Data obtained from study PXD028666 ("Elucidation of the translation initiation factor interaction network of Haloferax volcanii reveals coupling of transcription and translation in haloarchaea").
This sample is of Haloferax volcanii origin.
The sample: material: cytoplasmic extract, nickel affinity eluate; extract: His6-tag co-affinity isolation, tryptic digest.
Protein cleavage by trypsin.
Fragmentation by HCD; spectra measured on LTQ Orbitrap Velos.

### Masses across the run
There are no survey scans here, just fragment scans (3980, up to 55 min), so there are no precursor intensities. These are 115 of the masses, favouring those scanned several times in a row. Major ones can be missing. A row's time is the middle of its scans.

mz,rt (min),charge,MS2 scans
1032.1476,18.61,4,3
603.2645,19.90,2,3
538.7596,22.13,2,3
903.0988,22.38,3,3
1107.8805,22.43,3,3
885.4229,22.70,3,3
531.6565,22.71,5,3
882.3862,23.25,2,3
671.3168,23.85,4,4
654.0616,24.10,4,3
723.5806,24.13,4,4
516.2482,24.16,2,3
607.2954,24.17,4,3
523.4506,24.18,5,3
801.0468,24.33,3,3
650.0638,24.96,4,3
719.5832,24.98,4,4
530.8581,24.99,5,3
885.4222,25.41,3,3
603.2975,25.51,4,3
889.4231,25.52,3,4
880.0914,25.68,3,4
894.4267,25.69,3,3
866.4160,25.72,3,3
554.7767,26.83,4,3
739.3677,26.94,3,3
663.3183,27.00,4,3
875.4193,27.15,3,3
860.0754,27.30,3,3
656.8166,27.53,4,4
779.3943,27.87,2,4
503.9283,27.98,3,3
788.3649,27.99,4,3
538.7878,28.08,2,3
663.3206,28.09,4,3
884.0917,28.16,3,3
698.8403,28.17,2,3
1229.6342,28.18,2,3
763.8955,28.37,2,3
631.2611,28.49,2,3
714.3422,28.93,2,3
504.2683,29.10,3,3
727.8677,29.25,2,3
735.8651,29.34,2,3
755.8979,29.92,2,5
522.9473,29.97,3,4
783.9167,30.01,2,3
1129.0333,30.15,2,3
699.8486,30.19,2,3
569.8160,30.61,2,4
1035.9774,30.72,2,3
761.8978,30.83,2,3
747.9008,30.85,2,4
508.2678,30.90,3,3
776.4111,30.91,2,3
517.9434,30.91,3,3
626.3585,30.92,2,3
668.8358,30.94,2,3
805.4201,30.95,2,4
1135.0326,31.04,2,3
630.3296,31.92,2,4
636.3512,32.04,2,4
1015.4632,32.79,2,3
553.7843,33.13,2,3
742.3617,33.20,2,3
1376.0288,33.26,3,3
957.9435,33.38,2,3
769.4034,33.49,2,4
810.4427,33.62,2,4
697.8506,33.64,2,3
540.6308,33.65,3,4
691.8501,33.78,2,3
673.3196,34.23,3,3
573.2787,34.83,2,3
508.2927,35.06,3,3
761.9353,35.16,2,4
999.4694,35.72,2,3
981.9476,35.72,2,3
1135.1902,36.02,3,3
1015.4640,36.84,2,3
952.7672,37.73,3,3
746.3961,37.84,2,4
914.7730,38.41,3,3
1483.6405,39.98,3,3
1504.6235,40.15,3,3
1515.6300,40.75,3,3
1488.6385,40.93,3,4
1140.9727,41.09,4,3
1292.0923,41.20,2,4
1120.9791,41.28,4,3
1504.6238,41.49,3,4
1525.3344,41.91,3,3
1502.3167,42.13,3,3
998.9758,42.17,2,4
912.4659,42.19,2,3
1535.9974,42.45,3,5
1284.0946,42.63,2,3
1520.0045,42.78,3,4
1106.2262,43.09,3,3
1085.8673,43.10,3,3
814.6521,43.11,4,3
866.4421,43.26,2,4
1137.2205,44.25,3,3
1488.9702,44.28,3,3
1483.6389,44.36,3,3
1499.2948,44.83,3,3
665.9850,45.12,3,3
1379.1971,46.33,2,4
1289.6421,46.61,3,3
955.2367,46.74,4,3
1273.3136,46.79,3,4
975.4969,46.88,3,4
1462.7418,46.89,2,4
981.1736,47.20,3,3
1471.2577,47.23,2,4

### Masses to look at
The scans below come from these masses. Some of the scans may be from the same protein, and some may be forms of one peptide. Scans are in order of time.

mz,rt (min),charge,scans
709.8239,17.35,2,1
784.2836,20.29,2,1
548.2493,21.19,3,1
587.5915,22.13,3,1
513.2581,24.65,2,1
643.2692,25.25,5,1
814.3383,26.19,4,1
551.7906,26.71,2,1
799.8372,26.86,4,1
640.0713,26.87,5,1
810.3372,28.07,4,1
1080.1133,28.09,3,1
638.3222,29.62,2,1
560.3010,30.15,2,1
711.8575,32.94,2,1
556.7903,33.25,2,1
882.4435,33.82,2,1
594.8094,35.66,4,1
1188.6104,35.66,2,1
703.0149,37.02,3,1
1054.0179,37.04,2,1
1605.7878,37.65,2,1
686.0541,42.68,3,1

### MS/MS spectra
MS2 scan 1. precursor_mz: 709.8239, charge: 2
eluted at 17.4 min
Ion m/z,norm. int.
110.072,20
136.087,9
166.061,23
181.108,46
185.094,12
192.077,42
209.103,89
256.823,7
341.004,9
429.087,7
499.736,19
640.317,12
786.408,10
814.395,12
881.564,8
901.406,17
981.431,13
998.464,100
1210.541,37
Annotated peaks: imm(H) = 110.072, a2 = 181.108, int PS = 185.094, b2 = 209.103, y10^2 = 499.736, y6 = 640.317, y9 = 901.406, y10-NH3 = 981.431, y10 = 998.464, y12 = 1210.541
Match: AHPDPSSSPSHGSR
Assignment confidence: fairly confident
Next best: none
From: Deoxyhypusine synthase (JK351_15705, A0A8T5CR17)

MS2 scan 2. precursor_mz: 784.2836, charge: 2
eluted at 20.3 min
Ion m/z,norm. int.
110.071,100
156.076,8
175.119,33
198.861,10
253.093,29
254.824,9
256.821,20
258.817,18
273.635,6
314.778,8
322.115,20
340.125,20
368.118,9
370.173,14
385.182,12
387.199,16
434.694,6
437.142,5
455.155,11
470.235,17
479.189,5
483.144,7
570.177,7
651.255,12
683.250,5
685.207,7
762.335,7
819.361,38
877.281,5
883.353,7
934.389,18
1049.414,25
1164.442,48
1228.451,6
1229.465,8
Annotated peaks: imm(H) = 110.071, y1 = 175.119, int DH = 253.093, b3-H2O = 322.115, b3 = 340.125, int DHD = 368.118, y3-NH3 = 370.173, y3 = 387.199, b4-H2O = 437.142, b4 = 455.155, y4-CH4SO = 470.235, int DHDD = 483.144, b5 = 570.177, y11-CH4SO^2 = 651.255, y11^2 = 683.250, b6 = 685.207, y7-CH4SO = 819.361, y7 = 883.353, y8-CH4SO = 934.389, y9-CH4SO = 1049.414, y10-CH4SO = 1164.442, y10 = 1228.451, y10 13C = 1229.465
Match: SDHDDDGYEM[Oxidation]PDR
Assignment confidence: confident
Next best: none
From: Deoxyhypusine synthase (JK351_15705, A0A8T5CR17)

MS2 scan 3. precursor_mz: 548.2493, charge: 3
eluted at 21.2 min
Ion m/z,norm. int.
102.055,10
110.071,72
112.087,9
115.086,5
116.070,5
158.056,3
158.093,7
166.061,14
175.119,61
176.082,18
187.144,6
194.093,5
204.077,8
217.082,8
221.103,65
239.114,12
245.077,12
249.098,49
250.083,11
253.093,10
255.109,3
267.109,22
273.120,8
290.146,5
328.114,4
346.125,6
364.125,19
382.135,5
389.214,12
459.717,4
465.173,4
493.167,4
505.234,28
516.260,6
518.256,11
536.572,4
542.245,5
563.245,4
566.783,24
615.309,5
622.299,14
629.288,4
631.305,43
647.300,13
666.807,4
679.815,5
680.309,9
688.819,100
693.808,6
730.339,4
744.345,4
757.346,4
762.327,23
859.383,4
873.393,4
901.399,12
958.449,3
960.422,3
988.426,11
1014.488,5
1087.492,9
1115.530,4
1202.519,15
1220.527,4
Annotated peaks: a1 = 102.055, imm(H) = 110.071, imm(R-NH3) = 112.087, y1-NH3 = 158.093, y1 = 175.119, int DE-CO = 217.082, a2 = 239.114, int DE = 245.077, b2-H2O = 249.098, int HD = 253.093, b2 = 267.109, y2-NH3 = 273.120, y2 = 290.146, int DET-H2O = 328.114, int DET = 346.125, b3-H2O = 364.125, b3 = 382.135, y3 = 389.214, y7^2 = 459.717, b4-H2O = 493.167, y12^3 = 505.234, y8^2 = 516.260, y4 = 518.256, p-H2O^3 = 542.245, b9^2 = 563.245, y9^2 = 566.783, y10-H2O^2 = 622.299, y5-H2O = 629.288, y10^2 = 631.305, y5 = 647.300, y11-H2O^2 = 679.815, y11-NH3^2 = 680.309, y11^2 = 688.819, y12^2 = 757.346, y6 = 762.327, y7-NH3 = 901.399, y8-NH3 = 1014.488, y9-NH3 = 1115.530
Match: EHDETLRDEEVDR
Assignment confidence: confident
Next best: none
From: Deoxyhypusine synthase (JK351_15705, A0A8T5CR17)

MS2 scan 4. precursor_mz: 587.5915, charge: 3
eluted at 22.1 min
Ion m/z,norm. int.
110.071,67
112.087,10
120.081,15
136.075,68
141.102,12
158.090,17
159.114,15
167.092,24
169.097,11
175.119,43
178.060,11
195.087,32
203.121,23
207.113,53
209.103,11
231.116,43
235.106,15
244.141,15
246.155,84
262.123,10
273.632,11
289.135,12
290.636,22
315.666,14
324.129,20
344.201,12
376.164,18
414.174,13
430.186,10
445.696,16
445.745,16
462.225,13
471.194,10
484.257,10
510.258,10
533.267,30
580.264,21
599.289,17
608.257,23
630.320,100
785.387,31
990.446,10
Annotated peaks: imm(H) = 110.071, imm(R-NH3) = 112.087, imm(F) = 120.081, imm(Y) = 136.075, int PA-CO = 141.102, y1-NH3 = 158.090, a2 = 167.092, int PA = 169.097, y1 = 175.119, b2 = 195.087, y2 = 246.155, y6^2 = 315.666, b3 = 324.129, int HEF = 414.174, y4 = 462.225, b4 = 471.194, y5 = 533.267, a5 = 580.264, b5 = 608.257, y6 = 630.320, y10 = 990.446
Match: GHEFHYSSADPATDAR
Assignment confidence: confident
Next best: none
From: Cobyrinate a,c-diamide synthase (cbiA, A0A384L560)

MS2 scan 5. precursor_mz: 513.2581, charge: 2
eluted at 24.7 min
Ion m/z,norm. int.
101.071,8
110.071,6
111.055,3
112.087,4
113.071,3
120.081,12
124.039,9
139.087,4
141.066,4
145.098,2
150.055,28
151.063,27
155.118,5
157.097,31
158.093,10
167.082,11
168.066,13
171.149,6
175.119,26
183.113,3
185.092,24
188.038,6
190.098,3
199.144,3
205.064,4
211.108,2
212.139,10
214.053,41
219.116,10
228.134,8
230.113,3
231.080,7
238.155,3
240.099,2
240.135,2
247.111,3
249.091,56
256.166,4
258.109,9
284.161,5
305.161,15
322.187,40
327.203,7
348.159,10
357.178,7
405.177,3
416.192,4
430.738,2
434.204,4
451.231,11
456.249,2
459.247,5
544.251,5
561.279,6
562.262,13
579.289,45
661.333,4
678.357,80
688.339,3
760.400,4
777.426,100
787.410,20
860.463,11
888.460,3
Annotated peaks: imm(Q) = 101.071, imm(R-NH3) = 112.087, imm(F) = 120.081, y1-NH3 = 158.093, int VV-CO = 171.149, y1 = 175.119, b2-CH4SO = 185.092, int VV = 199.144, int M[Oxidation]V-CO = 219.116, int VQ = 228.134, int QE-CO = 230.113, b2-H2O = 231.080, int QE-H2O = 240.099, int M[Oxidation]V = 247.111, b2 = 249.091, int QE = 258.109, b3-CH4SO = 284.161, y2-NH3 = 305.161, y2 = 322.187, int VVQ = 327.203, b3 = 348.159, int VQE = 357.178, int QEF = 405.177, y3-NH3 = 434.204, y3 = 451.231, int VVQE = 456.249, y4-H2O = 561.279, y4-NH3 = 562.262, y4 = 579.289, y5-NH3 = 661.333, y5 = 678.357, y6-NH3 = 760.400, y6 = 777.426, y7-CH4SO = 860.463
Match: TM[Oxidation]VVQEFR
Assignment confidence: confident
Next best: none
From: HTR-like protein (FQA18_08190, A0A558GBG9)

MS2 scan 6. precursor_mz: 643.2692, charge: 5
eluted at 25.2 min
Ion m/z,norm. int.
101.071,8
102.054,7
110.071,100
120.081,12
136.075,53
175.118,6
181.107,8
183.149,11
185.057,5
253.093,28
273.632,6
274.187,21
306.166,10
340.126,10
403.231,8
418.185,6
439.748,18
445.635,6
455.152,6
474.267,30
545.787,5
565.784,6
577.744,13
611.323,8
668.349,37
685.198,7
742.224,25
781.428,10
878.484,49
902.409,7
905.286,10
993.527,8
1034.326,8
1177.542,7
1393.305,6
Compared with scan 2, the neutral mass is about 1644.76 Da heavier. Shared peaks include that scan's b3, b4, b6 and y1.
Annotated peaks: imm(Q) = 101.071, imm(E) = 102.054, imm(H) = 110.071, imm(F) = 120.081, imm(Y) = 136.075, y1 = 175.118, b2-H2O = 185.057, int DH = 253.093, y2 = 274.187, y5^2 = 306.166, b3 = 340.126, y3 = 403.231, y8^2 = 439.748, b4 = 455.152, y4 = 474.267, y10^2 = 565.784, y5 = 611.323, y6 = 668.349, b6 = 685.198, b7 = 742.224, y7 = 781.428, y8 = 878.484, b8 = 905.286, y9 = 993.527, b9 = 1034.326
Match: SDHDDDGYEM[Oxidation]PDREEFQHDPLGHAEVR
Assignment confidence: confident
Next best: none
From: Deoxyhypusine synthase (JK351_15705, A0A8T5CR17)

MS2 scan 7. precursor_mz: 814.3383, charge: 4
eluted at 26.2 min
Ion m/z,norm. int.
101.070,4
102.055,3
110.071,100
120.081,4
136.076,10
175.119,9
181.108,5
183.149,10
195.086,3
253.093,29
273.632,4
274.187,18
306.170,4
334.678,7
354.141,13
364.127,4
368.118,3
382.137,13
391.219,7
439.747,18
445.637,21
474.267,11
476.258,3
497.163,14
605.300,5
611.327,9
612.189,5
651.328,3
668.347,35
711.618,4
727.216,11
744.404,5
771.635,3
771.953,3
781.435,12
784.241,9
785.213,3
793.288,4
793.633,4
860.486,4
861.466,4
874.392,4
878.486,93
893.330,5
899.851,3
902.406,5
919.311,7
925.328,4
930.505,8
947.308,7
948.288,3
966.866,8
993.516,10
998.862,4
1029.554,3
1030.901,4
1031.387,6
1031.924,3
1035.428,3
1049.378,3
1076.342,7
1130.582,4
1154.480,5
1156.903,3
Against scan 6, this peptide measures about 42.01 Da heavier. The peaks in common include scan 6's y4, y5, y5^2, y6, y7, y8, y8^2 and y9. Moved by the same mass: scan 6's b3 to 382.137, b4 to 497.163, b6 to 727.216, b7 to 784.241, b8 to 947.308.
Annotated peaks: imm(Q) = 101.070, a1 = 102.055, imm(H) = 110.071, imm(F) = 120.081, imm(Y) = 136.076, y1 = 175.119, int GH = 195.086, int DH = 253.093, y2 = 274.187, y5^2 = 306.170, y6^2 = 334.678, a3 = 354.141, b3-H2O = 364.127, int DHD = 368.118, b3 = 382.137, y7^2 = 391.219, y8^2 = 439.747, y4 = 474.267, b4 = 497.163, y5 = 611.327, b5 = 612.189, y6-NH3 = 651.328, y6 = 668.347, b6 = 727.216, y7 = 781.435, b7 = 784.241, y8-H2O = 860.486, y8-NH3 = 861.466, y8 = 878.486, a8 = 919.311, b15^2 = 925.328, b8 = 947.308, y9 = 993.516, b16^2 = 998.862, b9 = 1076.342, y10 = 1130.582
Match: [Acetyl]-SDHDDDGYEM[Oxidation]PDREEFQHDPLGHAEVR
Assignment confidence: confident
Next best: none
From: Deoxyhypusine synthase (JK351_15705, A0A8T5CR17)

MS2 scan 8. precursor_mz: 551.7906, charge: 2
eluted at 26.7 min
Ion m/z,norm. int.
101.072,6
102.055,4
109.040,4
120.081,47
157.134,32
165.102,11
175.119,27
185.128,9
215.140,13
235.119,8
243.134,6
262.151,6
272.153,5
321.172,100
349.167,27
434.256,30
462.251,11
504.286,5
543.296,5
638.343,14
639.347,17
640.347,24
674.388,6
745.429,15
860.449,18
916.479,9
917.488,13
Annotated peaks: imm(E) = 102.055, y1 = 175.119, a2 = 215.140, b2 = 243.134, y2 = 262.151, y4 = 504.286, y6 = 674.388, y7 = 745.429, y8 = 860.449
Match: LEDAGLIESR
Assignment confidence: confident
Next best: none
From: Conditioned medium-induced protein 2 (cmi2, Q8X276)

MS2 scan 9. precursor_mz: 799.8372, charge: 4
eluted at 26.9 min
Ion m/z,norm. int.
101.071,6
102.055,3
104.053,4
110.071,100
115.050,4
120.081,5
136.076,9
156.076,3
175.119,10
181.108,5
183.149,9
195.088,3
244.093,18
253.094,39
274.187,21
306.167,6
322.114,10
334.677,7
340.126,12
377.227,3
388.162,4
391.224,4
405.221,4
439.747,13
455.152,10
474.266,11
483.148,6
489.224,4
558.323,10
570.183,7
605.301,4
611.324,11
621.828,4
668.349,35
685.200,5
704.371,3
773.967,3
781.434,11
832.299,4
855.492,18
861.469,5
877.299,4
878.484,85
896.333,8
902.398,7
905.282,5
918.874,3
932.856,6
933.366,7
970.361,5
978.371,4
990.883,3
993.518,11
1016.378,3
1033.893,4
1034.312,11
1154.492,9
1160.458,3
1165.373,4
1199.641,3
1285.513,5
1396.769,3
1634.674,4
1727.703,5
Relative to scan 6, the neutral mass is about 15.99 Da lighter. The peaks in common include scan 6's y4, y5, y5^2, y6, y7, y8, y8^2 and y9.
Annotated peaks: imm(Q) = 101.071, imm(E) = 102.055, imm(M) = 104.053, imm(H) = 110.071, imm(F) = 120.081, imm(Y) = 136.076, y1 = 175.119, int GH = 195.088, int DH = 253.094, y2 = 274.187, y5^2 = 306.167, b3-H2O = 322.114, y6^2 = 334.677, b3 = 340.126, y7^2 = 391.224, y8^2 = 439.747, b4 = 455.152, y4 = 474.266, int DHDD = 483.148, b5 = 570.183, int PLGHAE = 605.301, y5 = 611.324, y6 = 668.349, b6 = 685.200, y7 = 781.434, y8-NH3 = 861.469, a8 = 877.299, y8 = 878.484, b15^2 = 896.333, b8 = 905.282, y9 = 993.518, b17^2 = 1033.893, b10 = 1165.373
Match: SDHDDDGYEMPDREEFQHDPLGHAEVR
Assignment confidence: confident
Next best: none
From: Deoxyhypusine synthase (JK351_15705, A0A8T5CR17)

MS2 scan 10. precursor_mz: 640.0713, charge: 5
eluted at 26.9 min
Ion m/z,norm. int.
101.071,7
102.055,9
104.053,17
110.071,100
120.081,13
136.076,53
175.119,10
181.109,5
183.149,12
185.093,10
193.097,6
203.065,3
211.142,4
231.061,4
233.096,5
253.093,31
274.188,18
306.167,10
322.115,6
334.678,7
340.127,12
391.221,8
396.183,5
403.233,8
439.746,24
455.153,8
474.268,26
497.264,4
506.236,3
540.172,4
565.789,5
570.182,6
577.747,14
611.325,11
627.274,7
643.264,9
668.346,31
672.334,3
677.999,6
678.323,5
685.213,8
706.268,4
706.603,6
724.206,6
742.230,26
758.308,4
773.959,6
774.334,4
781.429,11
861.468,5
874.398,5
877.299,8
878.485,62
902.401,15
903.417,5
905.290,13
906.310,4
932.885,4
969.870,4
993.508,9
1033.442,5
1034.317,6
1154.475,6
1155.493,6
The same neutral mass as scan 9, at another charge and at about the same time. Shared peaks include scan 9's y5^2, y6, y6^2, y7, y7^2, y8, y8^2 and y9.
Annotated peaks: imm(Q) = 101.071, imm(E) = 102.055, imm(M) = 104.053, imm(H) = 110.071, imm(F) = 120.081, imm(Y) = 136.076, y1 = 175.119, int PL-CO = 183.149, b2 = 203.065, int PL = 211.142, int DD = 231.061, int DH = 253.093, y2 = 274.188, y5^2 = 306.167, b3-H2O = 322.115, y6^2 = 334.678, b3 = 340.127, y7^2 = 391.221, y3 = 403.233, y8^2 = 439.746, b4 = 455.153, y4 = 474.268, y9^2 = 497.264, y10^2 = 565.789, b5 = 570.182, y5 = 611.325, int PDREE = 627.274, y6 = 668.346, y17^3 = 677.999, b6 = 685.213, b7-H2O = 724.206, b7 = 742.230, y7 = 781.429, y8-NH3 = 861.468, a8 = 877.299, y8 = 878.485, b8 = 905.290, b16^2 = 969.870, y9 = 993.508, b9 = 1034.317
Match: SDHDDDGYEMPDREEFQHDPLGHAEVR
Assignment confidence: confident
Next best: none
From: Deoxyhypusine synthase (JK351_15705, A0A8T5CR17)

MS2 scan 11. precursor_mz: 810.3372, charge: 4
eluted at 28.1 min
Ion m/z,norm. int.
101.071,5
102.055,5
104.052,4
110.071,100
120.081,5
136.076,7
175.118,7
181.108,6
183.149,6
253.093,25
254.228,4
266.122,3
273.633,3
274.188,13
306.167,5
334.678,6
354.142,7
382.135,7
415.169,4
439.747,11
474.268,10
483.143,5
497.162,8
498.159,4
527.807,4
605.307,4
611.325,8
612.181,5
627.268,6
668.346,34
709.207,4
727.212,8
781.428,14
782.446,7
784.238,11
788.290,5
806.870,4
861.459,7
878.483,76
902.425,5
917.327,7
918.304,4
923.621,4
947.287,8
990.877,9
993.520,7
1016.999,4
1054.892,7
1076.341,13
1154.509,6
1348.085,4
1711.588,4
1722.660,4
Compared with scan 7, the neutral mass is about 16.00 Da lighter. Shared peaks include scan 7's y5, y5^2, y6, y6^2, y7, y8, y8^2 and y9. Shifted by that mass, divided by the ion's charge: scan 7's b15^2 to 917.327.
Annotated peaks: imm(Q) = 101.071, a1 = 102.055, imm(M) = 104.052, imm(H) = 110.071, imm(F) = 120.081, imm(Y) = 136.076, y1 = 175.118, int DH = 253.093, y2 = 274.188, y5^2 = 306.167, y6^2 = 334.678, a3 = 354.142, b3 = 382.135, y8^2 = 439.747, y4 = 474.268, int DHDD = 483.143, b4 = 497.162, int PLGHAE = 605.307, y5 = 611.325, b5 = 612.181, int PDREE = 627.268, y6 = 668.346, b6-H2O = 709.207, b6 = 727.212, y7 = 781.428, b7 = 784.238, b13^2 = 788.290, y8-NH3 = 861.459, y8 = 878.483, b15^2 = 917.327, y9 = 993.520, b17^2 = 1054.892, b9 = 1076.341
Match: [Acetyl]-SDHDDDGYEMPDREEFQHDPLGHAEVR
Assignment confidence: confident
Next best: none
From: Deoxyhypusine synthase (JK351_15705, A0A8T5CR17)

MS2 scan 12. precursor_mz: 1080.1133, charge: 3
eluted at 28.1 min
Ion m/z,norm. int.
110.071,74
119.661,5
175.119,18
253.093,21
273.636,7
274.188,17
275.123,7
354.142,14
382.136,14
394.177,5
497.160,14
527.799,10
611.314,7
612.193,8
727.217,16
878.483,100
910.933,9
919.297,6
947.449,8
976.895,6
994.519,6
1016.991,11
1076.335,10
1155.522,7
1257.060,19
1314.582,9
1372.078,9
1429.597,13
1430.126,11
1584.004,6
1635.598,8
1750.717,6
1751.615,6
The same neutral mass as scan 11, in a different charge state and at about the same time. Shared peaks include scan 11's b3, b4, b5, b6, b9, y1, y2 and y8.
Annotated peaks: imm(H) = 110.071, y1 = 175.119, int DH = 253.093, y2 = 274.188, a3 = 354.142, b3 = 382.136, b4 = 497.160, b5 = 612.193, b6 = 727.217, y8 = 878.483, b9 = 1076.335
Match: [Acetyl]-SDHDDDGYEMPDREEFQHDPLGHAEVR
Assignment confidence: fairly confident
Next best: none
From: Deoxyhypusine synthase (JK351_15705, A0A8T5CR17)

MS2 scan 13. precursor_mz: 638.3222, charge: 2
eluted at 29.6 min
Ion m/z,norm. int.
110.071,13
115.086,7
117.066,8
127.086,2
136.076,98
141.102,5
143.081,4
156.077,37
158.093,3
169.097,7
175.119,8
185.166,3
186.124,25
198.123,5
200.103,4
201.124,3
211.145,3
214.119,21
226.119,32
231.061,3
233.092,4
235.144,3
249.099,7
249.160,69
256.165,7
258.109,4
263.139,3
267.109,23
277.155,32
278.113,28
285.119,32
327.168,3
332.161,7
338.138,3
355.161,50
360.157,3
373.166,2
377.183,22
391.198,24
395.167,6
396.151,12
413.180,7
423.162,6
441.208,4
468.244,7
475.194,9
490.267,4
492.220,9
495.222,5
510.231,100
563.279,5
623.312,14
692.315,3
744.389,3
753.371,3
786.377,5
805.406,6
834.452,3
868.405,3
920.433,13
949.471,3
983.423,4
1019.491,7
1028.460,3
Annotated peaks: imm(H) = 110.071, imm(Y) = 136.076, y1 = 156.077, int NV-CO = 186.124, int PQ-CO = 198.123, int LP = 211.145, int NV = 214.119, int PQ = 226.119, int VY-CO = 235.144, a2 = 249.160, int QE = 258.109, int VY = 263.139, y2-H2O = 267.109, b2 = 277.155, int YN = 278.113, y2 = 285.119, int PQE = 355.161, int YNV = 377.183, b3 = 391.198, y3-H2O = 395.167, y3-NH3 = 396.151, y3 = 413.180, int LPQE = 468.244, b4 = 490.267, y4-H2O = 492.220, y4 = 510.231, y5 = 623.312, y6 = 786.377
Match: IYNVYLPQEH
Assignment confidence: confident
Next best: none
From: Deoxyhypusine synthase (JK351_15705, A0A8T5CR17)

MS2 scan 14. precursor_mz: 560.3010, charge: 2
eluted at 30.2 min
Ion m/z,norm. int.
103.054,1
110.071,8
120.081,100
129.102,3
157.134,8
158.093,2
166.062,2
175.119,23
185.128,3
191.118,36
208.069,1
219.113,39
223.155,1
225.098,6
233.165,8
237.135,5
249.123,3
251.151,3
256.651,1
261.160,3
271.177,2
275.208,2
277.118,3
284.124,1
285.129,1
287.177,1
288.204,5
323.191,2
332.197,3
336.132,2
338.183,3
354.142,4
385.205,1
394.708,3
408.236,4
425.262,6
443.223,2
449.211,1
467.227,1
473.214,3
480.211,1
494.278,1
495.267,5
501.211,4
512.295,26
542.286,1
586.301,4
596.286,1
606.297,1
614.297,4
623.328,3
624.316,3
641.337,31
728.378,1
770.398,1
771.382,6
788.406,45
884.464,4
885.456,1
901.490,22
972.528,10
Annotated peaks: imm(H) = 110.071, imm(F) = 120.081, int AL-CO = 157.134, y1-NH3 = 158.093, y1 = 175.119, int AL = 185.128, a2 = 191.118, b2 = 219.113, int HL-CO = 223.155, int SH = 225.098, int LF-CO = 233.165, int FE-CO = 249.123, int HL = 251.151, y4^2 = 256.651, int LF = 261.160, y2-NH3 = 271.177, int FE = 277.118, y2 = 288.204, b3 = 332.197, int ESH-H2O = 336.132, int SHL = 338.183, int ESH = 354.142, y6^2 = 394.708, y3-NH3 = 408.236, y3 = 425.262, int ESHL = 467.227, y4-NH3 = 495.267, int FESH = 501.211, y4 = 512.295, y5-H2O = 623.328, y5-NH3 = 624.316, y5 = 641.337, y6-H2O = 770.398, y6-NH3 = 771.382, y6 = 788.406, y7-NH3 = 884.464, y7 = 901.490, y8 = 972.528
Match: FALFESHLR
Assignment confidence: confident
Next best: none
From: Deoxyhypusine synthase (JK351_15705, A0A8T5CR17)

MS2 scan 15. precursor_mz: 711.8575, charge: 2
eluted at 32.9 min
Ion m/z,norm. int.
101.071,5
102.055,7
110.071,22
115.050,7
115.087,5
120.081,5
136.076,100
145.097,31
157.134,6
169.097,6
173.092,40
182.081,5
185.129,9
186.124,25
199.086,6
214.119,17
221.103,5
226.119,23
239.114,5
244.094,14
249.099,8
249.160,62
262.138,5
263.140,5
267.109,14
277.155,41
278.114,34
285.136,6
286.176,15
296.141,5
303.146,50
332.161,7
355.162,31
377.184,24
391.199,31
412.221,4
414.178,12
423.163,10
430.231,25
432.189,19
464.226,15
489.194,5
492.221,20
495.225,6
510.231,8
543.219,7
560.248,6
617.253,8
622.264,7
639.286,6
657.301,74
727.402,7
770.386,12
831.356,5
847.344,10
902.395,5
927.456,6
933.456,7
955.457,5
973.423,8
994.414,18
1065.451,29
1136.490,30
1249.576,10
Against scan 13, the neutral mass is about 147.07 Da heavier. Shared peaks include that scan's b2 and b3. Moved by the same mass: that scan's y1 to 303.146 (y2 here), y2 to 432.189 (y3 here), y3 to 560.248 (y4 here), y4 to 657.301 (y5 here), y5 to 770.386 (y6 here).
Annotated peaks: imm(Q) = 101.071, imm(E) = 102.055, imm(H) = 110.071, imm(F) = 120.081, imm(Y) = 136.076, int NV-CO = 186.124, int NV = 214.119, int PQ = 226.119, int EH-CO = 239.114, int EH-H2O = 249.099, a2 = 249.160, int VY = 263.140, int EH = 267.109, b2 = 277.155, int YN = 278.114, y2-H2O = 285.136, y2 = 303.146, int PQE = 355.162, y6-NH3^2 = 377.184, b3 = 391.199, y3-H2O = 414.178, y3 = 432.189, int PQEH = 492.221, y4-NH3 = 543.219, y4 = 560.248, y5-H2O = 639.286, y5 = 657.301, y6 = 770.386, y7 = 933.456
Match: IYNVYLPQEHF
Assignment confidence: confident
Next best: none
From: Deoxyhypusine synthase (JK351_15705, A0A8T5CR17)

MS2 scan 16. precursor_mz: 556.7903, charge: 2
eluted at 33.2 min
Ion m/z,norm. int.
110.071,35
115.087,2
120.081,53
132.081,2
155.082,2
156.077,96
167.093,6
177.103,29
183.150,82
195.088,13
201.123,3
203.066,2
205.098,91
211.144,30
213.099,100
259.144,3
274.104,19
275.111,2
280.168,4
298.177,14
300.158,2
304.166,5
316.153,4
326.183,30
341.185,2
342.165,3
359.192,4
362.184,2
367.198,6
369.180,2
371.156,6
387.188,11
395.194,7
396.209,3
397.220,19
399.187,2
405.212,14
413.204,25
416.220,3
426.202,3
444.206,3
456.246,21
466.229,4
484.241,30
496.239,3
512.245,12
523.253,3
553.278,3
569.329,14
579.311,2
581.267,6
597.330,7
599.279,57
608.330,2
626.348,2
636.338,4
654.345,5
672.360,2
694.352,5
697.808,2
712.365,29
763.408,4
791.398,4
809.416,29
Annotated peaks: imm(H) = 110.071, imm(F) = 120.081, y1 = 156.077, a2 = 177.103, int PL-CO = 183.150, y2-H2O = 195.088, int LS = 201.123, int SD = 203.066, b2 = 205.098, int PL = 211.144, y2 = 213.099, int SDA = 274.104, int PLS-H2O = 280.168, int PLS = 298.177, int DAL = 300.158, b3 = 304.166, int LSD = 316.153, y3 = 326.183, int LSDA = 387.188, y8-H2O^2 = 396.209, y4 = 397.220, y8^2 = 405.212, int PLSD = 413.204, int PLSDA = 484.241, y5 = 512.245, y6-H2O = 581.267, y6 = 599.279, y7-H2O = 694.352, y7 = 712.365, y8 = 809.416
Match: FGVPLSDALGH
Assignment confidence: confident
Next best: none
From: Uncharacterized protein (JK351_10500, A0A8T5C0N4)

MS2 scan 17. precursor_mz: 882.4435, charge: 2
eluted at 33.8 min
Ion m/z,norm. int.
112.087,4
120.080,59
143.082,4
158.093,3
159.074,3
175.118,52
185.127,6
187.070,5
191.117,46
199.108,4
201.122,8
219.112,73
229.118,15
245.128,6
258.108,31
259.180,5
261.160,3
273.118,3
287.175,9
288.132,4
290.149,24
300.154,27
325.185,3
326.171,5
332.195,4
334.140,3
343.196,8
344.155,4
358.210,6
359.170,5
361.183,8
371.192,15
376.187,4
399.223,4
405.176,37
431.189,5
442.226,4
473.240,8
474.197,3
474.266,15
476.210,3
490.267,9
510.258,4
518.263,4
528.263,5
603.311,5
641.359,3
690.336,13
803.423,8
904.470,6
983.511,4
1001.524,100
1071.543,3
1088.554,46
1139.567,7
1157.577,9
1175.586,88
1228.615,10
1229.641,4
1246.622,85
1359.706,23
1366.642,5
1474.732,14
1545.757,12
Annotated peaks: imm(R-NH3) = 112.087, imm(F) = 120.080, int AA = 143.082, y1-NH3 = 158.093, int AS = 159.074, y1 = 175.118, int LA = 185.127, int AD = 187.070, a2 = 191.117, int PT = 199.108, int LS = 201.122, b2 = 219.112, int DL = 229.118, int AAD = 258.108, y2-NH3 = 273.118, b3 = 290.149, int ADL = 300.154, y3-NH3 = 344.155, y3 = 361.183, int AADL = 371.192, int SPTL = 399.223, b4 = 405.176, y4 = 474.266, a5 = 490.267, b5 = 518.263, int PTLSE = 528.263, y5 = 603.311, y6 = 690.336, y7 = 803.423, y8 = 904.470, y9-H2O = 983.511, y9 = 1001.524, y10 = 1088.554, y11-H2O = 1157.577, y11 = 1175.586, y12-H2O = 1228.615, y12 = 1246.622, y13 = 1359.706, b15 = 1474.732, y15 = 1545.757
Match: FAADLASSPTLSELADR
Assignment confidence: confident
Next best: none
From: Cobyrinate a,c-diamide synthase (cbiA, A0A384L560)

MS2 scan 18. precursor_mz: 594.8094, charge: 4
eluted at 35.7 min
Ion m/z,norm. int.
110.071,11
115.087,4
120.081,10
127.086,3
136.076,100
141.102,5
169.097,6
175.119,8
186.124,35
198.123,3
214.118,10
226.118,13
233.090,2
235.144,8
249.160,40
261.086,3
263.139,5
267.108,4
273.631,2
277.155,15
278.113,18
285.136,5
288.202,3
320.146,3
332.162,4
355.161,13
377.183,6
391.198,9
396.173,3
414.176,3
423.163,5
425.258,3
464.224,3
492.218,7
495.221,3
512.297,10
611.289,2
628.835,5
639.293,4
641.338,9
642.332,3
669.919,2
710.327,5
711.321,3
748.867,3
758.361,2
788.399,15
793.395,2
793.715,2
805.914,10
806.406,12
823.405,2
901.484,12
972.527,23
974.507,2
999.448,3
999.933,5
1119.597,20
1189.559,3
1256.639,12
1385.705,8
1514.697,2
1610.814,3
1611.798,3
Relative to scan 15, this peptide measures about 953.51 Da heavier. Recurring here: scan 15's b2 and b3. Moved by the same mass: scan 15's y2 to 1256.639 (y10 here), y3 to 1385.705 (y11 here), y5 to 1610.814 (y13 here).
Annotated peaks: imm(H) = 110.071, imm(F) = 120.081, imm(Y) = 136.076, y1 = 175.119, int NV-CO = 186.124, int PQ-CO = 198.123, int NV = 214.118, int PQ = 226.118, int VY-CO = 235.144, a2 = 249.160, int VY = 263.139, int EH = 267.108, b2 = 277.155, int YN = 278.113, int HF = 285.136, y2 = 288.202, int PQE = 355.161, int YNV = 377.183, b3 = 391.198, int EHF = 414.176, y3 = 425.258, int PQEH = 492.218, y4 = 512.297, y10^2 = 628.835, int PQEHF = 639.293, y5 = 641.338, int PQEHFA = 710.327, y12-NH3^2 = 748.867, y6 = 788.399, y13^2 = 805.914, y7 = 901.484, y8 = 972.527, b8-NH3 = 974.507, y9 = 1119.597, y10 = 1256.639, y11 = 1385.705, y13 = 1610.814
Match: IYNVYLPQEHFALFESHLR
Assignment confidence: confident
Next best: none
From: Deoxyhypusine synthase (JK351_15705, A0A8T5CR17)

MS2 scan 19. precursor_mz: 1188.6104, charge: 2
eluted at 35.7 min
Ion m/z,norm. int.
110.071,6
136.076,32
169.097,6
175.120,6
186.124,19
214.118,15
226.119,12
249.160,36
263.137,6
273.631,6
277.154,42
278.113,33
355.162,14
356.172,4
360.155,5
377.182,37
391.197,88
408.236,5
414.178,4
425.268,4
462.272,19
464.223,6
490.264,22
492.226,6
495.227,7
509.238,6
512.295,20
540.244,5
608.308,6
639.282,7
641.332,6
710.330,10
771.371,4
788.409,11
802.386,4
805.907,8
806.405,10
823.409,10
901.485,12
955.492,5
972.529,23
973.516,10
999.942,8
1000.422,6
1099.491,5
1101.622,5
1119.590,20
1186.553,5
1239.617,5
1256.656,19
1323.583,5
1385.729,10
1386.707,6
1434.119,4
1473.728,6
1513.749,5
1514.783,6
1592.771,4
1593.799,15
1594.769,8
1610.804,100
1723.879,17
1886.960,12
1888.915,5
Same neutral mass as scan 18, in a different charge state and at about the same time. The peaks in common include that scan's y5, y6, y7, y8, y9, y10, y13 and y13^2.
Annotated peaks: imm(H) = 110.071, imm(Y) = 136.076, y1 = 175.120, int NV-CO = 186.124, int NV = 214.118, int PQ = 226.119, a2 = 249.160, int VY = 263.137, b2 = 277.154, int YN = 278.113, int PQE = 355.162, int HFA = 356.172, int YNV = 377.182, b3 = 391.197, y3-NH3 = 408.236, int EHF = 414.178, y3 = 425.268, a4 = 462.272, b4 = 490.264, y4 = 512.295, int YNVY = 540.244, y5 = 641.332, int PQEHFA = 710.330, y6-NH3 = 771.371, y6 = 788.409, y13^2 = 805.907, y13^2 13C = 806.405, y7 = 901.485, y8-NH3 = 955.492, y8 = 972.529, b8-H2O = 973.516, y9 = 1119.590, b10-H2O = 1239.617, y10 = 1256.656, b11-H2O = 1386.707, y12 = 1513.749, y13-H2O = 1592.771, y13-NH3 = 1593.799, y13 = 1610.804, y14 = 1723.879, y15 = 1886.960
Match: IYNVYLPQEHFALFESHLR
Assignment confidence: confident
Next best: none
From: Deoxyhypusine synthase (JK351_15705, A0A8T5CR17)

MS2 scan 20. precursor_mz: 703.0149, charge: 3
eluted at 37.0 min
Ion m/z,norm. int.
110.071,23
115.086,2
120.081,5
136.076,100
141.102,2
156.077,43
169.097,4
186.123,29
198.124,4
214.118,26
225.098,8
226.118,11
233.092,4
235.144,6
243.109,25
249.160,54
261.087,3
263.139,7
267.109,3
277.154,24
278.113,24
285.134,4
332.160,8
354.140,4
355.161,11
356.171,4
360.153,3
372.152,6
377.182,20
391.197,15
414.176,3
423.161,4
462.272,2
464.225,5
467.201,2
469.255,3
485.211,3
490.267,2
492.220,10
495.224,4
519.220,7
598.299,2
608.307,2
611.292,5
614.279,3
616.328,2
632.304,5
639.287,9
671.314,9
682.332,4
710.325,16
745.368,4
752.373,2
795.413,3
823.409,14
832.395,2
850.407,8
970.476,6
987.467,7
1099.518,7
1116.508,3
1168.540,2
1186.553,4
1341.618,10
Relative to scan 19, this peptide measures about 269.18 Da lighter. Shared peaks include that scan's b2, b3 and b4. Shifted by that mass: scan 19's y4 to 243.109 (y2 here), y5 to 372.152 (y3 here), y6 to 519.220 (y4 here), y7 to 632.304 (y5 here), y9 to 850.407 (y7 here).
Annotated peaks: imm(H) = 110.071, imm(F) = 120.081, imm(Y) = 136.076, y1 = 156.077, int NV-CO = 186.123, int PQ-CO = 198.124, int NV = 214.118, y2-H2O = 225.098, int PQ = 226.118, int VY-CO = 235.144, y2 = 243.109, a2 = 249.160, int VY = 263.139, int EH = 267.109, b2 = 277.154, int YN = 278.113, int HF = 285.134, y3-H2O = 354.140, int PQE = 355.161, int HFA = 356.171, y3 = 372.152, int YNV = 377.182, b3 = 391.197, int EHF = 414.176, a4 = 462.272, int HFAL = 469.255, int EHFA = 485.211, b4 = 490.267, int PQEH = 492.220, y4 = 519.220, y10-NH3^2 = 614.279, y5 = 632.304, int PQEHF = 639.287, y11^2 = 671.314, int PQEHFA = 710.325, y7-H2O = 832.395, y7 = 850.407, y8 = 987.467, y9 = 1116.508, y11 = 1341.618
Match: IYNVYLPQEHFALFESH
Assignment confidence: confident
Next best: none
From: Deoxyhypusine synthase (JK351_15705, A0A8T5CR17)

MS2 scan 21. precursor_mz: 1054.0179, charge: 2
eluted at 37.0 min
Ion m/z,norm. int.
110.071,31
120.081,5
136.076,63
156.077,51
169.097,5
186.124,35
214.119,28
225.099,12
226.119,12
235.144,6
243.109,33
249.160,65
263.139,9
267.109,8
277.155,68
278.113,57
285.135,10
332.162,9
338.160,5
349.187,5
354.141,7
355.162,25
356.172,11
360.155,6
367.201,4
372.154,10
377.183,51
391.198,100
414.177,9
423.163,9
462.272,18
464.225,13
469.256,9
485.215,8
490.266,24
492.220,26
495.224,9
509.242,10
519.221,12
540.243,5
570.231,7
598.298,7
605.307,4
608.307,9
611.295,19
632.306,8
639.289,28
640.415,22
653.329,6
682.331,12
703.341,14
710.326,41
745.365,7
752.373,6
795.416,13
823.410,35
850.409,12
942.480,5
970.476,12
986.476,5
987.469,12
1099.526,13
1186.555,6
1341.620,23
The same neutral mass as scan 20, at another charge and at about the same time. Shared peaks include scan 20's y1, y2, y3, y4, y5, y7, y8 and y11.
Annotated peaks: imm(H) = 110.071, imm(F) = 120.081, imm(Y) = 136.076, y1 = 156.077, int NV-CO = 186.124, int NV = 214.119, y2-H2O = 225.099, int PQ = 226.119, int VY-CO = 235.144, y2 = 243.109, a2 = 249.160, int VY = 263.139, int EH = 267.109, b2 = 277.155, int YN = 278.113, int HF = 285.135, y3-H2O = 354.141, int PQE = 355.162, int HFA = 356.172, y3 = 372.154, int YNV = 377.183, b3 = 391.198, int EHF = 414.177, a4 = 462.272, int HFAL = 469.256, int EHFA = 485.215, b4 = 490.266, int PQEH = 492.220, y4 = 519.221, int YNVY = 540.243, y5 = 632.306, int PQEHF = 639.289, b5 = 653.329, y6 = 703.341, int PQEHFA = 710.326, y7 = 850.409, y8 = 987.469, y11 = 1341.620
Match: IYNVYLPQEHFALFESH
Assignment confidence: confident
Next best: none
From: Deoxyhypusine synthase (JK351_15705, A0A8T5CR17)

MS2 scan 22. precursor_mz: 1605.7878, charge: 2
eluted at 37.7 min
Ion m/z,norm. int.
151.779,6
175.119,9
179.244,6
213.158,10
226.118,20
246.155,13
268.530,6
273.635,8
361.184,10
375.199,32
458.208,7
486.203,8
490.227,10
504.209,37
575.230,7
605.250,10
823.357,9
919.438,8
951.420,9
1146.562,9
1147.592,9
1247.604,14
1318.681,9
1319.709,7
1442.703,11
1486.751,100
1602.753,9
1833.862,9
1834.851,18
Annotated peaks: y1 = 175.119, b2 = 213.158, int PGA = 226.118, y2 = 246.155, y3 = 375.199, y4 = 490.227, int PGAYD = 504.209, y9 = 919.438, y12 = 1146.562, y13 = 1247.604, y14 = 1318.681, y16 = 1486.751, y19 = 1833.862, y19 13C = 1834.851
Match: LVTPGAYDYGVQITMDPAATGGLSGATLDEAR
Assignment confidence: fairly confident
Next best: none
From: Deoxyhypusine synthase (JK351_15705, A0A8T5CR17)

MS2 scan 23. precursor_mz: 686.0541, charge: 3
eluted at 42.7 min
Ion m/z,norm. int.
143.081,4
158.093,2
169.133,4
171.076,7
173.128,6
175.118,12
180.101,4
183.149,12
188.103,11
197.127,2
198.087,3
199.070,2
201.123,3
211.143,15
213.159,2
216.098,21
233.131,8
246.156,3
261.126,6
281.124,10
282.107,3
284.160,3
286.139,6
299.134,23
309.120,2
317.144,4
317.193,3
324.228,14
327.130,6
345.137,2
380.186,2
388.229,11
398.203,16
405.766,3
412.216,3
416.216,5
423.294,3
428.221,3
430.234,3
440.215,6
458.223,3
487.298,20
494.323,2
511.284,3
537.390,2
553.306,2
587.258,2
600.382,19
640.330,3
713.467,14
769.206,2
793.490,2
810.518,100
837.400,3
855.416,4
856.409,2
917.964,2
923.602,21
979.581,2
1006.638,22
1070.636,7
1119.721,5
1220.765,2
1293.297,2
Annotated peaks: int AA = 143.081, y1-NH3 = 158.093, int TV-CO = 173.128, y1 = 175.118, int LP-CO = 183.149, a2 = 188.103, b2-H2O = 198.087, b2-NH3 = 199.070, int TV = 201.123, int LP = 211.143, int VL = 213.159, b2 = 216.098, int IM[Oxidation]-CO = 233.131, y2 = 246.156, int IM[Oxidation] = 261.126, int LGD = 286.139, b3-H2O = 299.134, b3 = 317.144, y3 = 317.193, int LPL = 324.228, y4 = 388.229, b4-H2O = 398.203, y8^2 = 405.766, b4 = 416.216, int PLLV = 423.294, y5 = 487.298, b5-H2O = 511.284, y6 = 600.382, y7 = 713.467, y8-NH3 = 793.490, y8 = 810.518, b9-H2O = 855.416, b9-NH3 = 856.409, y9 = 923.602, y10-CH4SO = 1006.638, y10 = 1070.636, y11-CH4SO = 1119.721, y12-CH4SO = 1220.765
Match: NTTVLGDATIM[Oxidation]LPLLVAAAR
Assignment confidence: confident
Next best: none
From: Deoxyhypusine synthase (JK351_15705, A0A8T5CR17)

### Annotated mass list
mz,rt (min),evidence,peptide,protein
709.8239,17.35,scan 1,AHPDPSSSPSHGSR,Deoxyhypusine synthase (A0A8T5CR17)
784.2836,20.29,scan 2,SDHDDDGYEM[Oxidation]PDR,Deoxyhypusine synthase (A0A8T5CR17)
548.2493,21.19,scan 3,EHDETLRDEEVDR,Deoxyhypusine synthase (A0A8T5CR17)
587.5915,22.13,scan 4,GHEFHYSSADPATDAR,cbiA
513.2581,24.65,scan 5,TM[Oxidation]VVQEFR,HTR-like protein (A0A558GBG9)
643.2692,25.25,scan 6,SDHDDDGYEM[Oxidation]PDREEFQHDPLGHAEVR,Deoxyhypusine synthase (A0A8T5CR17)
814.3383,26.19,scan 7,[Acetyl]-SDHDDDGYEM[Oxidation]PDREEFQHDPLGHAEVR,Deoxyhypusine synthase (A0A8T5CR17)
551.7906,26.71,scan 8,LEDAGLIESR,cmi2
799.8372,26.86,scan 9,SDHDDDGYEMPDREEFQHDPLGHAEVR,Deoxyhypusine synthase (A0A8T5CR17)
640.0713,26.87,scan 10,SDHDDDGYEMPDREEFQHDPLGHAEVR,Deoxyhypusine synthase (A0A8T5CR17)
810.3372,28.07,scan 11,[Acetyl]-SDHDDDGYEMPDREEFQHDPLGHAEVR,Deoxyhypusine synthase (A0A8T5CR17)
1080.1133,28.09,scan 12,[Acetyl]-SDHDDDGYEMPDREEFQHDPLGHAEVR,Deoxyhypusine synthase (A0A8T5CR17)
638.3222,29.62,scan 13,IYNVYLPQEH,Deoxyhypusine synthase (A0A8T5CR17)
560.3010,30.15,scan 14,FALFESHLR,Deoxyhypusine synthase (A0A8T5CR17)
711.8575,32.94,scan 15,IYNVYLPQEHF,Deoxyhypusine synthase (A0A8T5CR17)
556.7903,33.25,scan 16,FGVPLSDALGH,Uncharacterized protein (A0A8T5C0N4)
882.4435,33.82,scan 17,FAADLASSPTLSELADR,cbiA
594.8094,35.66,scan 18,IYNVYLPQEHFALFESHLR,Deoxyhypusine synthase (A0A8T5CR17)
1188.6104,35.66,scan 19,IYNVYLPQEHFALFESHLR,Deoxyhypusine synthase (A0A8T5CR17)
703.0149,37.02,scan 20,IYNVYLPQEHFALFESH,Deoxyhypusine synthase (A0A8T5CR17)
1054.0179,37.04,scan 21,IYNVYLPQEHFALFESH,Deoxyhypusine synthase (A0A8T5CR17)
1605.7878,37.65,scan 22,LVTPGAYDYGVQITMDPAATGGLSGATLDEAR,Deoxyhypusine synthase (A0A8T5CR17)
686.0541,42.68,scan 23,NTTVLGDATIM[Oxidation]LPLLVAAAR,Deoxyhypusine synthase (A0A8T5CR17)

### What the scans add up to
- Scans 1, 2, 3, 6, 7, 9, 10, 11, 12, 13, 14, 15, 18, 19, 20, 21, 22 and 23: 11 peptides of Deoxyhypusine synthase (JK351_15705, A0A8T5CR17). These scans cover residues 2-28, 121-134, 148-179, 294-325 and 336-355 of its 359 residues.
- Scans 4 and 17: 2 peptides of Cobyrinate a,c-diamide synthase (cbiA, A0A384L560). These scans cover residues 296-312 and 382-397 of its 442 residues.